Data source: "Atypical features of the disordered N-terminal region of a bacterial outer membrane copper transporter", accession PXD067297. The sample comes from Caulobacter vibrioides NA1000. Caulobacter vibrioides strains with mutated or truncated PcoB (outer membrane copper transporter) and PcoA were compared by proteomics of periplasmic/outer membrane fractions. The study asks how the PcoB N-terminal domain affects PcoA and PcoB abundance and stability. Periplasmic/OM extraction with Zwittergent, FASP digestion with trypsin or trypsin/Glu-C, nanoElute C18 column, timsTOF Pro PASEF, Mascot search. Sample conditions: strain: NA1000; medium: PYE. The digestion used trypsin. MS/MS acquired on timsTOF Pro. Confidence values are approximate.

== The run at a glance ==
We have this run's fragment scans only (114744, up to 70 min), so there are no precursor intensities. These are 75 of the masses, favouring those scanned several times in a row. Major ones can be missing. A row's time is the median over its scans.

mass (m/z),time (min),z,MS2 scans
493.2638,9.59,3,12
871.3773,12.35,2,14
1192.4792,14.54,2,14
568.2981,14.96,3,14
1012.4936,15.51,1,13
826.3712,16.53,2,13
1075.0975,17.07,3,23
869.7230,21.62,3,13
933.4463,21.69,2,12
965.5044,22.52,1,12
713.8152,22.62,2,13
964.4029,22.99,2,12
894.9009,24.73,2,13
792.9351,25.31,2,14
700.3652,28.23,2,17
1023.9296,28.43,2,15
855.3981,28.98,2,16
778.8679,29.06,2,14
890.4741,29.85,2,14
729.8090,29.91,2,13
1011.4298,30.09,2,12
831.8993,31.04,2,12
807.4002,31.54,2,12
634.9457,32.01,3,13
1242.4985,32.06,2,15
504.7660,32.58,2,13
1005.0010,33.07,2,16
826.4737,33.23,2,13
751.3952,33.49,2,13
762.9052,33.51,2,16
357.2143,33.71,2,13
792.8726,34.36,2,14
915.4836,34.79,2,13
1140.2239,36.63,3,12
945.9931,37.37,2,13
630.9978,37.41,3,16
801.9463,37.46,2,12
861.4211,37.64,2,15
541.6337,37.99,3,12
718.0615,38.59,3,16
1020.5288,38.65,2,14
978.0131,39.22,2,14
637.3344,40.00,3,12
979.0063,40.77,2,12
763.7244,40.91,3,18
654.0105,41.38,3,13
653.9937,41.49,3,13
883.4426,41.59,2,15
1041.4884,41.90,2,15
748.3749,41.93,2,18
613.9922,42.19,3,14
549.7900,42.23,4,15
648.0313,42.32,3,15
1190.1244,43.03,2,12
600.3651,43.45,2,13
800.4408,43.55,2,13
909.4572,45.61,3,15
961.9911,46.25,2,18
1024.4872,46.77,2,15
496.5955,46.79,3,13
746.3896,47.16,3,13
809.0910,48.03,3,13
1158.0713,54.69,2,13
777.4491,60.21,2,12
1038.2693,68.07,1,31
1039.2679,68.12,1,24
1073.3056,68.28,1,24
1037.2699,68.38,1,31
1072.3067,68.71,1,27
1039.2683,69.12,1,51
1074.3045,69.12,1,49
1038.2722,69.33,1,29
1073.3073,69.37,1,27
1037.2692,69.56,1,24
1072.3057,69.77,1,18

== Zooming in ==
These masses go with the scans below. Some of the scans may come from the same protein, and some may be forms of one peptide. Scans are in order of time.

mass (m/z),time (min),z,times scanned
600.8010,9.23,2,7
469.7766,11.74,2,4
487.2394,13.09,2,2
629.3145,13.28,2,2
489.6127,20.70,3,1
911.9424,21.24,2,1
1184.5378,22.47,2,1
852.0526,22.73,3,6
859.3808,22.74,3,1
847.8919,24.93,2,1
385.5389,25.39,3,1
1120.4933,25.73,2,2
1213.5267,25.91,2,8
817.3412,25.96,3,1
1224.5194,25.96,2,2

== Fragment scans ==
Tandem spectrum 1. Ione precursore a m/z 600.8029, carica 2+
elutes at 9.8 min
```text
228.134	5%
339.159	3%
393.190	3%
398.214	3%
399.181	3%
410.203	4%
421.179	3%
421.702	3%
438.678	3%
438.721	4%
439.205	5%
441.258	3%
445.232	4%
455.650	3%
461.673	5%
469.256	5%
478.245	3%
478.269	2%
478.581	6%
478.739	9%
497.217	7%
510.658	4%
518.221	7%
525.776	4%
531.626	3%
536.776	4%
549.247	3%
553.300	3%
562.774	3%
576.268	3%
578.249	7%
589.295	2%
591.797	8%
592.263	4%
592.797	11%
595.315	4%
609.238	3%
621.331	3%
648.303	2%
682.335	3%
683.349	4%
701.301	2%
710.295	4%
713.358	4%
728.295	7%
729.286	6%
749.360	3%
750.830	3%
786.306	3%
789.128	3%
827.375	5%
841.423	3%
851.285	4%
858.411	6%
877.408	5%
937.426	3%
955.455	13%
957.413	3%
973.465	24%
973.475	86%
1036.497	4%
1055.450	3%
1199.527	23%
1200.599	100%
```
Candidate peptides: {"GAVPGHEGSYVK": "99%"}
Interpreted peaks: 228.134 -> b3, 410.203 -> y7^2, 438.721 -> y8^2, 478.269 -> y4-18, 536.776 -> y10^2, 553.300 -> y5, 591.797 -> precursor-18^2, 648.303 -> b7, 682.335 -> y6, 858.411 -> y8-18, 937.426 -> b10-18, 955.455 -> y9-18, 973.475 -> y9, 1036.497 -> b11-18, 1200.599 -> precursor

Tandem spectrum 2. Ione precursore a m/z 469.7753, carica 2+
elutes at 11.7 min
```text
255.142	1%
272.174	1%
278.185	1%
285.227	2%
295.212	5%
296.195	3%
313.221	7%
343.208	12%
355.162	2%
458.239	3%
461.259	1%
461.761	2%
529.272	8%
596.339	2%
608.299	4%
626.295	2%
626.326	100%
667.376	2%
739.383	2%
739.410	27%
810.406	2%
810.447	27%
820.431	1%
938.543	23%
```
Candidate peptides: {"KALPADAPR": "99%"}
Interpreted peaks: 255.142 -> y2-17, 272.174 -> y2, 285.227 -> a3, 295.212 -> b3-18, 296.195 -> b3-17, 313.221 -> b3, 343.208 -> y3, 355.162 -> int. PADA, 458.239 -> y4, 461.259 -> precursor-17^2, 529.272 -> y5, 596.339 -> b6, 626.326 -> y6, 667.376 -> b7, 739.410 -> y7, 810.447 -> y8, 938.543 -> precursor

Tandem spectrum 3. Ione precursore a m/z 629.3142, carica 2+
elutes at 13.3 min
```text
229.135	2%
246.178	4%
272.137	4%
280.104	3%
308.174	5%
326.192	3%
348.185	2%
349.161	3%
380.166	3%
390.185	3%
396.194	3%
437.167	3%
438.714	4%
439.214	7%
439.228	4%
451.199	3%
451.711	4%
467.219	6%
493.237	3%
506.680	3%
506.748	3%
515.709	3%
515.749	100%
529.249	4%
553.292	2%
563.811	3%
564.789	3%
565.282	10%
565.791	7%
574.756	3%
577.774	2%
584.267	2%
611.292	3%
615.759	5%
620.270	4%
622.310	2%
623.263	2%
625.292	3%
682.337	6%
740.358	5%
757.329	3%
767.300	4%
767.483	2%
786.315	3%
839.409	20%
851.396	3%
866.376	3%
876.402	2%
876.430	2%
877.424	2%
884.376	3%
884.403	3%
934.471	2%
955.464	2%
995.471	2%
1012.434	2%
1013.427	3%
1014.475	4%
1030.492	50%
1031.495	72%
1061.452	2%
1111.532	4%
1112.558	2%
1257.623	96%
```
Against scan 1, this peptide measures about 57.02 Da heavier. The peaks in common include that scan's y5 and y6. Shifted by that mass, divided by the ion's charge: that scan's y7^2 to 438.714, y9 to 1030.492, y10^2 to 565.282.
Candidate peptides: {"GAVPGH[Carbamidomethyl]EGSYVK": "75%"}
Interpreted peaks: 246.178 -> y2, 349.161 -> int. PGH[Carbamidomethyl], 437.167 -> int. EGSY, 438.714 -> y7^2, 467.219 -> y8^2, 506.748 -> y9-18^2, 515.749 -> y9^2, 553.292 -> y5, 565.282 -> y10^2, 682.337 -> y6, 876.430 -> y7, 1012.434 -> b10, 1030.492 -> y9, 1111.532 -> b11, 1112.558 -> y10-17, 1257.623 -> precursor

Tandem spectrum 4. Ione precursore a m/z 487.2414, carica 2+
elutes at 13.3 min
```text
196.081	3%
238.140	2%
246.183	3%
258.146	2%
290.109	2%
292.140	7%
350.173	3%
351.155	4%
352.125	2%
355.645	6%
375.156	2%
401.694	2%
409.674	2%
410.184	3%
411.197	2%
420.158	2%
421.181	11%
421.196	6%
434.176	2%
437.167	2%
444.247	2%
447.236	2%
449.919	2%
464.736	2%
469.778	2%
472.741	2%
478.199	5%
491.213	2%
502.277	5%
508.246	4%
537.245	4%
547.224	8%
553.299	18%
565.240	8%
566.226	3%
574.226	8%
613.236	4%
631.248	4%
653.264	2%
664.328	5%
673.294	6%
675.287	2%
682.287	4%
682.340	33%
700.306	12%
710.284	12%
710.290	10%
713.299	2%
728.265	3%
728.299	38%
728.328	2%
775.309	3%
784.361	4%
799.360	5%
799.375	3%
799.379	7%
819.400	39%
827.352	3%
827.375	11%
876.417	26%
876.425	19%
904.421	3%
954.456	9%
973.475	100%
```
Relative to scan 1, this peptide measures about 227.12 Da lighter. The peaks in common include scan 1's y5 and y6. Shifted by that mass: that scan's b7 to 421.181 (b4 here).
Candidate peptides: {"PGHEGSYVK": "99%"}
Interpreted peaks: 246.183 -> y2, 292.140 -> b3, 350.173 -> int. SYV, 355.645 -> b7-18^2, 401.694 -> y7-17^2, 421.181 -> b4, 437.167 -> int. EGSY, 478.199 -> b5, 537.245 -> a6, 547.224 -> b6-18, 553.299 -> y5, 565.240 -> b6, 664.328 -> y6-18, 682.340 -> y6, 700.306 -> a7, 710.290 -> b7-18, 728.299 -> b7, 799.375 -> a8, 819.400 -> y7, 827.375 -> b8, 876.425 -> y8, 973.475 -> precursor

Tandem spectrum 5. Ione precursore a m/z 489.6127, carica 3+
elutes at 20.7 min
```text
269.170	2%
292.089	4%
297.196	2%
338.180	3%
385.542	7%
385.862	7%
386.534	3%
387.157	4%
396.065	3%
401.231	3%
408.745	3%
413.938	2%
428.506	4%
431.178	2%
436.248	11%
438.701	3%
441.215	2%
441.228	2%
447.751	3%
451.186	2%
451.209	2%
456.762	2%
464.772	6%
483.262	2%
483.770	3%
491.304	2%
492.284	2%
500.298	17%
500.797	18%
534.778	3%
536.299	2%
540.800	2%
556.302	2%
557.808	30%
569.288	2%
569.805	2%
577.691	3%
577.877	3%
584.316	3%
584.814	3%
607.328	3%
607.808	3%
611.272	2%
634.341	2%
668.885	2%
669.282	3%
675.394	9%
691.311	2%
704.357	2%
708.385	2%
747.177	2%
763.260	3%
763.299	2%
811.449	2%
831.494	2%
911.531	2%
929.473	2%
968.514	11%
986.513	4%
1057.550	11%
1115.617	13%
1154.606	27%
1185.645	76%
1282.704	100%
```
Candidate peptides: {"ALPADAPRPGAFRK": "99%"}
Interpreted peaks: 436.248 -> b9-18^2, 464.772 -> y8^2, 500.298 -> y9^2, 500.797 -> y9^2 M+1, 557.808 -> y10^2, 584.316 -> y11-18^2, 584.814 -> y11-17^2, 675.394 -> y6, 831.494 -> y7, 911.531 -> y8-17, 929.473 -> b10-17, 1185.645 -> y11, 1282.704 -> y12

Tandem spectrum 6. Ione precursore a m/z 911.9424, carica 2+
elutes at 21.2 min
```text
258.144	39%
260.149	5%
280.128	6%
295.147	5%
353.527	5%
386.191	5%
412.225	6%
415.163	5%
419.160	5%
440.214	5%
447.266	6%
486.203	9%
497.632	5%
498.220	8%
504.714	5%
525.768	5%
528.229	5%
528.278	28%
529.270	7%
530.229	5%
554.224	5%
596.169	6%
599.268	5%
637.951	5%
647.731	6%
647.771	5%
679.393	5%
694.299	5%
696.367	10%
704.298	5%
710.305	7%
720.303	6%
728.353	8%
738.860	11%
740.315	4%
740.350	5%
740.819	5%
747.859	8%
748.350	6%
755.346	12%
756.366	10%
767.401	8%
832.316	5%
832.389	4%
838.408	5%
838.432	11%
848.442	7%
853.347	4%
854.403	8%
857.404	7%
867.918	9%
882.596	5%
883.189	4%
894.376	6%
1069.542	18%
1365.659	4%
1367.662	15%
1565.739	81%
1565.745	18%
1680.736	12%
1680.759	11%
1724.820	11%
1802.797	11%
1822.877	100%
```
Candidate peptides: {"KAGEAAPAAAETPAEEAPAA": "90%"}
Interpreted peaks: 258.144 -> y3, 440.214 -> b5-17, 498.220 -> int. PAEEA, 525.768 -> b12-18^2, 528.278 -> b6, 696.367 -> b8, 738.860 -> b16-18^2, 747.859 -> b16^2, 755.346 -> y8, 767.401 -> b9, 838.432 -> b10, 1365.659 -> b15, 1565.745 -> b17, 1822.877 -> precursor

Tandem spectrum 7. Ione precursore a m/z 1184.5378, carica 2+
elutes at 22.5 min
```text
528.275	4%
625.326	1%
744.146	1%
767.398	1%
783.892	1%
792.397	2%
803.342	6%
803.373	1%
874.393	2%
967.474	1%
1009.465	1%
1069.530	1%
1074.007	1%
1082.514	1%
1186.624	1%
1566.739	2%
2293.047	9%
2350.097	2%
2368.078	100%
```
Against scan 6, this peptide measures about 545.19 Da heavier. Recurring here: that scan's b6 and b9. Moved by the same mass: that scan's y3 to 803.342 (y8 here).
Candidate peptides: {"KAGEAAPAAAETPAEEAPAAETEEG": "90%"}
Interpreted peaks: 528.275 -> b6, 625.326 -> b7, 767.398 -> b9, 803.342 -> y8, 874.393 -> y9, 967.474 -> b11, 1009.465 -> b22-17^2, 1074.007 -> b23-17^2, 1082.514 -> b23^2, 2293.047 -> b24, 2368.078 -> precursor

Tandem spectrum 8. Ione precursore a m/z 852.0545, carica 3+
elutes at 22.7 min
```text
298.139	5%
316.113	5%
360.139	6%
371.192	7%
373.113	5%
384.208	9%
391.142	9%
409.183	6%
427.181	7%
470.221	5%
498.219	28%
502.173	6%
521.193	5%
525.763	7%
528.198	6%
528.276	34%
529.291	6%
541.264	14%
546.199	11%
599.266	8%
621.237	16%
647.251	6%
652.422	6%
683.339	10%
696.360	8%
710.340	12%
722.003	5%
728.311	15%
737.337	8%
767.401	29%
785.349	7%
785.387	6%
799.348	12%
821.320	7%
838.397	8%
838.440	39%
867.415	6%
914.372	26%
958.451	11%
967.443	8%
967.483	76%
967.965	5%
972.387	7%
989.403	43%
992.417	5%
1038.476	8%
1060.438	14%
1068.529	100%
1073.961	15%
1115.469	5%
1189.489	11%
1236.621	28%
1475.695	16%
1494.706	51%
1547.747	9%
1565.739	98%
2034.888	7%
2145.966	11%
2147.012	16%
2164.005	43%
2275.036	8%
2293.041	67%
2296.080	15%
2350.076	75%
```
Compared with scan 7, this peptide measures about 186.08 Da heavier. Recurring here: scan 7's b6, b9, b11 and b24. Shifted by that mass: scan 7's y8 to 989.403 (y10 here).
Candidate peptides: {"KAGEAAPAAAETPAEEAPAAETEEGEG": "99%"}
Interpreted peaks: 298.139 -> int. PAE, 316.113 -> int. EEG, 360.139 -> int. ETE, 384.208 -> b9^2, 391.142 -> y4, 427.181 -> int. PAEE, 470.221 -> int. PAAET, 498.219 -> int. PAEEA, 502.173 -> y5-18, 525.763 -> b12-18^2, 528.276 -> b6, 541.264 -> int. PAAAET, 599.266 -> int. PAAETE, 621.237 -> y6, 683.339 -> b15^2, 696.360 -> b8, 767.401 -> b9, 821.320 -> y8, 838.440 -> b10, 867.415 -> b19^2, 958.451 -> b21-18^2, 967.443 -> b21^2, 967.483 -> b11, 989.403 -> y10, 1060.438 -> y11, 1068.529 -> b12, 1189.489 -> y12, 1236.621 -> b14, 1494.706 -> b16, 1547.747 -> b17-18, 1565.739 -> b17, 2145.966 -> b23-18, 2164.005 -> b23, 2275.036 -> b24-18, 2293.041 -> b24, 2350.076 -> b25

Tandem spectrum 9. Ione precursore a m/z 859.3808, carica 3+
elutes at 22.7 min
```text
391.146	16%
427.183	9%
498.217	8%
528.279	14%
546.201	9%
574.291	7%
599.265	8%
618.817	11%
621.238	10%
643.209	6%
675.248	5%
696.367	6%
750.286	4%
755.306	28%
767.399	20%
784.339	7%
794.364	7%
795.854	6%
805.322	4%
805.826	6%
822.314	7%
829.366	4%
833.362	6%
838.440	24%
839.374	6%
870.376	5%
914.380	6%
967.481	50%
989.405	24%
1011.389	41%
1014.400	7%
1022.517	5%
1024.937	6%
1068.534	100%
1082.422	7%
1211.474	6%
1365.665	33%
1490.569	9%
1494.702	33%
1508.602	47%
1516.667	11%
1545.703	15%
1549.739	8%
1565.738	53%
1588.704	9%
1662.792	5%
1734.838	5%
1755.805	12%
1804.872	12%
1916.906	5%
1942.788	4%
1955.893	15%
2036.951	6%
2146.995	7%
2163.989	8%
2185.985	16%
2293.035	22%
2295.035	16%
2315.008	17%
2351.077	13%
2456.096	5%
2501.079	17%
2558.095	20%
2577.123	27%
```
Compared with scan 8, this peptide measures about 21.98 Da heavier. Shared peaks include that scan's b9, b10, b11, b12, b16, b17, y4 and y6. Moved by the same mass: that scan's b23 to 2185.985, b24 to 2315.008, y10 to 1011.389, y11 to 1082.422, y12 to 1211.474.
Candidate peptides: {"KAGEAAPAAAETPAEEAPAAETEEGEG with a sodium ion in place of a proton (+21.982 Da) (unlocalised)": "90%"}
Interpreted peaks: 391.146 -> y4, 427.183 -> int. PAEE, 498.217 -> int. PAEEA, 528.279 -> b6, 574.291 -> b13-18^2, 618.817 -> b14^2, 621.238 -> y6, 696.367 -> b8, 767.399 -> b9, 838.440 -> b10, 967.481 -> b11, 1011.389 -> y10, 1068.534 -> b12, 1082.422 -> y11, 1211.474 -> y12, 1365.665 -> b15, 1490.569 -> y15-18, 1494.702 -> b16, 1508.602 -> y15, 1565.738 -> b17, 1662.792 -> b18, 1804.872 -> b20, 1955.893 -> b21, 2185.985 -> b23, 2315.008 -> b24, 2501.079 -> b26

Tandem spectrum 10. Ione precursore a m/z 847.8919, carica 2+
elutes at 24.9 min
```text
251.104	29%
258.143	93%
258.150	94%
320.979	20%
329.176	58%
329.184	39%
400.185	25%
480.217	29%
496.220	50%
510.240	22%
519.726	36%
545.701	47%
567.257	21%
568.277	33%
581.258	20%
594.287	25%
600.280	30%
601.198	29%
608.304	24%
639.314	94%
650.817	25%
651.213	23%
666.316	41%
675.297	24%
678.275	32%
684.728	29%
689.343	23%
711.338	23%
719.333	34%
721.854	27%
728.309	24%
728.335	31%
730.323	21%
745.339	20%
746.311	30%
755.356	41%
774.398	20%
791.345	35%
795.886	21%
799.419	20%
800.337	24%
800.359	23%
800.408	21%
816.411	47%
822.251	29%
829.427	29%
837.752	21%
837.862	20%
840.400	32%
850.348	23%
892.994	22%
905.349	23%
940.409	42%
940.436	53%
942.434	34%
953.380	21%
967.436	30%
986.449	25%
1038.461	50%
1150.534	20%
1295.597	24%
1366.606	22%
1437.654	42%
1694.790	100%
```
Relative to scan 6, this peptide measures about 128.10 Da lighter. Shared peaks include that scan's y3 and y8. Moved by the same mass: scan 6's b6 to 400.185 (b5 here), b8 to 568.277 (b7 here), b9 to 639.314 (b8 here), b17 to 1437.654 (b16 here).
Candidate peptides: {"AGEAAPAAAETPAEEAPAA": "85%"}
Interpreted peaks: 258.143 -> y3, 329.184 -> y4, 400.185 -> b5, 568.277 -> b7, 639.314 -> b8, 755.356 -> y8, 940.436 -> b11, 967.436 -> y10-18, 1038.461 -> y11-18, 1295.597 -> y14, 1366.606 -> b15, 1437.654 -> b16, 1694.790 -> precursor

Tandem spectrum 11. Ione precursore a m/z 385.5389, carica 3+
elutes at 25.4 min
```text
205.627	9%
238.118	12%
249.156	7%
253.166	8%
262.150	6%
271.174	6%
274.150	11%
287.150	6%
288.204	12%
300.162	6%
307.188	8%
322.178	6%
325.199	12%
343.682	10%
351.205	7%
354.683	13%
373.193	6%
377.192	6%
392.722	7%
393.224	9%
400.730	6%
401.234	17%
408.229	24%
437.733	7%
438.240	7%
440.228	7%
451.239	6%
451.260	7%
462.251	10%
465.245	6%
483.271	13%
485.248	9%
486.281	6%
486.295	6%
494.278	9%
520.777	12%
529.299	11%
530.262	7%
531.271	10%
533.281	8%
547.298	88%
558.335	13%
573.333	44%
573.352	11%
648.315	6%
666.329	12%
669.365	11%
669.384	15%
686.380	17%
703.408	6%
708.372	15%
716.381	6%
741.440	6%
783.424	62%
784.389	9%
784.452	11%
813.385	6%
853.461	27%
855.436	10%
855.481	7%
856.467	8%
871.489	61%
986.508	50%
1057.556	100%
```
Candidate peptides: {"PADAPRPGAFR": "98%"}
Interpreted peaks: 274.150 -> y5^2, 325.199 -> int. APR, 393.224 -> y3, 400.730 -> y7^2, 440.228 -> int. DAPR, 485.248 -> y9-17^2, 547.298 -> y5, 686.380 -> y6-17, 703.408 -> y6, 783.424 -> y7-17, 871.489 -> y8, 986.508 -> y9, 1057.556 -> y10

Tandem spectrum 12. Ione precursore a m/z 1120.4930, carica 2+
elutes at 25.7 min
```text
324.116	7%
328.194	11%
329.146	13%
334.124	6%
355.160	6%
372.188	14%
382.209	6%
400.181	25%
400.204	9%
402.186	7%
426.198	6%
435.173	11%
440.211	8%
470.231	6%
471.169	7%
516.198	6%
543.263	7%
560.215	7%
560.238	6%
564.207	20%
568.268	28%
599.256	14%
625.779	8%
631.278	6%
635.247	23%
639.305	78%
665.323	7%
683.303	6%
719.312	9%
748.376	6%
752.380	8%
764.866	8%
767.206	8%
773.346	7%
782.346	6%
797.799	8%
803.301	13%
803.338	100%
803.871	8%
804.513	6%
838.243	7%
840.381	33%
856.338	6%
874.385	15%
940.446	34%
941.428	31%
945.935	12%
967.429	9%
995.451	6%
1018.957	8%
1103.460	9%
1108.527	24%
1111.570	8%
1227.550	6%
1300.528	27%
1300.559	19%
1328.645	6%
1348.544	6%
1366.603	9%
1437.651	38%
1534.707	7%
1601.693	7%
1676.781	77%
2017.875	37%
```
Relative to scan 7, this peptide measures about 128.09 Da lighter. Recurring here: scan 7's y8 and y9. Shifted by that mass: that scan's b6 to 400.181 (b5 here), b9 to 639.305 (b8 here).
Candidate peptides: {"AGEAAPAAAETPAEEAPAAETEEG": "99%"}
Interpreted peaks: 329.146 -> b4, 334.124 -> y3, 372.188 -> a5, 400.181 -> b5, 435.173 -> y4, 440.211 -> int. PAAAE, 564.207 -> y5, 568.268 -> b7, 635.247 -> y6, 639.305 -> b8, 803.338 -> y8, 874.385 -> y9, 940.446 -> b11, 1108.527 -> b13, 1300.559 -> y13, 1366.603 -> b15, 1437.651 -> b16, 1534.707 -> b17, 1601.693 -> y16, 1676.781 -> b19, 2017.875 -> b22-18

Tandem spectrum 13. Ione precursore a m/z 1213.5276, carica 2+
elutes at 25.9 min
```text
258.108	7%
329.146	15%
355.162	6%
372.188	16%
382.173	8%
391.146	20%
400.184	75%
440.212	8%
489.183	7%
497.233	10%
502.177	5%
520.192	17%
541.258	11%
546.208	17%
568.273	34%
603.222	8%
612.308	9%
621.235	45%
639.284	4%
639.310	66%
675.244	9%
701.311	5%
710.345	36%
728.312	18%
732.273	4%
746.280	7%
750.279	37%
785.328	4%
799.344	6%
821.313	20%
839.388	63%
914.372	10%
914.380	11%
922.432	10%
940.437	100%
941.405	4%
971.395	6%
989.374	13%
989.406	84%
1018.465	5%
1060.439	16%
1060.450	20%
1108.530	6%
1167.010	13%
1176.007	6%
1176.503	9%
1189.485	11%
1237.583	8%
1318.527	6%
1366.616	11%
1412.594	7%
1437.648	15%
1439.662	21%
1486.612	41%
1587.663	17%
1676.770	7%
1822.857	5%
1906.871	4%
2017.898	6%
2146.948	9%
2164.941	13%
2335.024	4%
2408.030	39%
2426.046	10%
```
Relative to scan 8, the neutral mass is about 128.10 Da lighter. Shared peaks include that scan's y4, y6, y8, y10, y11 and y12. Shifted by that mass: that scan's b6 to 400.184 (b5 here), b8 to 568.273 (b7 here), b9 to 639.310 (b8 here), b10 to 710.345 (b9 here), b11 to 839.388 (b10 here).
Candidate peptides: {"AGEAAPAAAETPAEEAPAAETEEGEG": "99%"}
Interpreted peaks: 258.108 -> b3, 329.146 -> b4, 372.188 -> a5, 382.173 -> b5-18, 391.146 -> y4, 400.184 -> b5, 440.212 -> int. PAAAE, 489.183 -> int. ETEE, 497.233 -> b6, 502.177 -> y5-18, 520.192 -> y5, 541.258 -> int. PAAAET, 568.273 -> b7, 603.222 -> y6-18, 621.235 -> y6, 639.310 -> b8, 710.345 -> b9, 732.273 -> y7-18, 750.279 -> y7, 821.313 -> y8, 839.388 -> b10, 922.432 -> b11-18, 940.437 -> b11, 971.395 -> y10-18, 989.406 -> y10, 1060.439 -> y11, 1108.530 -> b13, 1189.485 -> y12, 1237.583 -> b14, 1318.527 -> y13, 1366.616 -> b15, 1437.648 -> b16, 1486.612 -> y15, 1587.663 -> y16, 1676.770 -> b19, 1906.871 -> b21, 2017.898 -> b22-18, 2146.948 -> b23-18, 2164.941 -> b23, 2426.046 -> precursor

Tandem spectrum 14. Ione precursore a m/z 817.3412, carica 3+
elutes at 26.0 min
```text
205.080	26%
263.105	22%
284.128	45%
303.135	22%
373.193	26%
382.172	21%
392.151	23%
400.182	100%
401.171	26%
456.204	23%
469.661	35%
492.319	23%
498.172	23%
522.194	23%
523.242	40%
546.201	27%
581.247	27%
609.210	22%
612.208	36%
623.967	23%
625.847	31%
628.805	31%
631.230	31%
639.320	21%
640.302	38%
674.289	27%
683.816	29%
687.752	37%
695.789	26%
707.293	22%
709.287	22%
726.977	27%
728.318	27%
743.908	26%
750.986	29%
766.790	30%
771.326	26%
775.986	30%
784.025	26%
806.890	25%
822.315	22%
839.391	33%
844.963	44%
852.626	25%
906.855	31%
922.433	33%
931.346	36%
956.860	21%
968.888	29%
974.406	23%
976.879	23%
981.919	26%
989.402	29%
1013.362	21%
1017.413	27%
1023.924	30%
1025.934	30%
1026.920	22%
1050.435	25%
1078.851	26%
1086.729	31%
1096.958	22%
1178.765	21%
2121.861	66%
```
Candidate peptides: {"AGEAAPAAAETPAEEAPAAETEEGEG with an aluminium ion in place of three protons (+23.958 Da); the site is not settled": "40%"}
Interpreted peaks: 205.080 -> y2, 382.172 -> b5-18, 400.182 -> b5, 639.320 -> b8, 839.391 -> b10, 922.433 -> b11-18, 1013.362 -> y10, 2121.861 -> y22

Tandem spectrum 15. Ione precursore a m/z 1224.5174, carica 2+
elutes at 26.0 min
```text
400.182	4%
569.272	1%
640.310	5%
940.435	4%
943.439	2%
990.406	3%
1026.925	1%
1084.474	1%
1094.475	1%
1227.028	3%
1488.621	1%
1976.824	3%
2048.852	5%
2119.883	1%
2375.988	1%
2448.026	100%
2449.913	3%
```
Candidate peptides: {"AGEAAPAAAETPAEEAPAAETEEGEG + a sodium ion in place of a proton (+21.982 Da) (site open)": "40%"}
Interpreted peaks: 400.182 -> b5, 940.435 -> b11, 2048.852 -> y21, 2119.883 -> y22, 2448.026 -> precursor

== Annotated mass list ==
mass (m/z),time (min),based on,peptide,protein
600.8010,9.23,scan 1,GAVPGHEGSYVK,rplC
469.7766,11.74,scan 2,KALPADAPR,rplC
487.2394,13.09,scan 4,PGHEGSYVK,rplC
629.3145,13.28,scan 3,GAVPGH[Carbamidomethyl]EGSYVK (uncertain),"rplC, if the peptide is right"
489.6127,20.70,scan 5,ALPADAPRPGAFRK,rplC
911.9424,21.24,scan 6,KAGEAAPAAAETPAEEAPAA,rplC
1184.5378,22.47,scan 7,KAGEAAPAAAETPAEEAPAAETEEG,rplC
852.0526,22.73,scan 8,KAGEAAPAAAETPAEEAPAAETEEGEG,rplC
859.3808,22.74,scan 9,"KAGEAAPAAAETPAEEAPAAETEEGEG and a sodium ion in place of a proton (+21.982 Da), position not fixed by the fragments",rplC
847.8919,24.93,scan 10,AGEAAPAAAETPAEEAPAA,rplC
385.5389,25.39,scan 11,PADAPRPGAFR,rplC
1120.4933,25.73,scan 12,AGEAAPAAAETPAEEAPAAETEEG,rplC
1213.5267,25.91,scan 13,AGEAAPAAAETPAEEAPAAETEEGEG,rplC
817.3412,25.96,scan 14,AGEAAPAAAETPAEEAPAAETEEGEG with an aluminium ion in place of three protons (+23.958 Da); the site is not settled (only a guess),"rplC, if the peptide is right"
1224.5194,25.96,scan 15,AGEAAPAAAETPAEEAPAAETEEGEG + a sodium ion in place of a proton (+21.982 Da) (site open) (only a guess),"rplC, if the peptide is right"

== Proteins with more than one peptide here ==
- Scans 1, 2, 4, 5, 6, 7, 8, 9, 10, 11, 12 and 13: 11 peptides of Large ribosomal subunit protein uL3 (rplC, Q9A8V3). These scans cover residues 197-208 and 215-255 of its 255 residues. Scans 3, 14 and 15 may belong here too.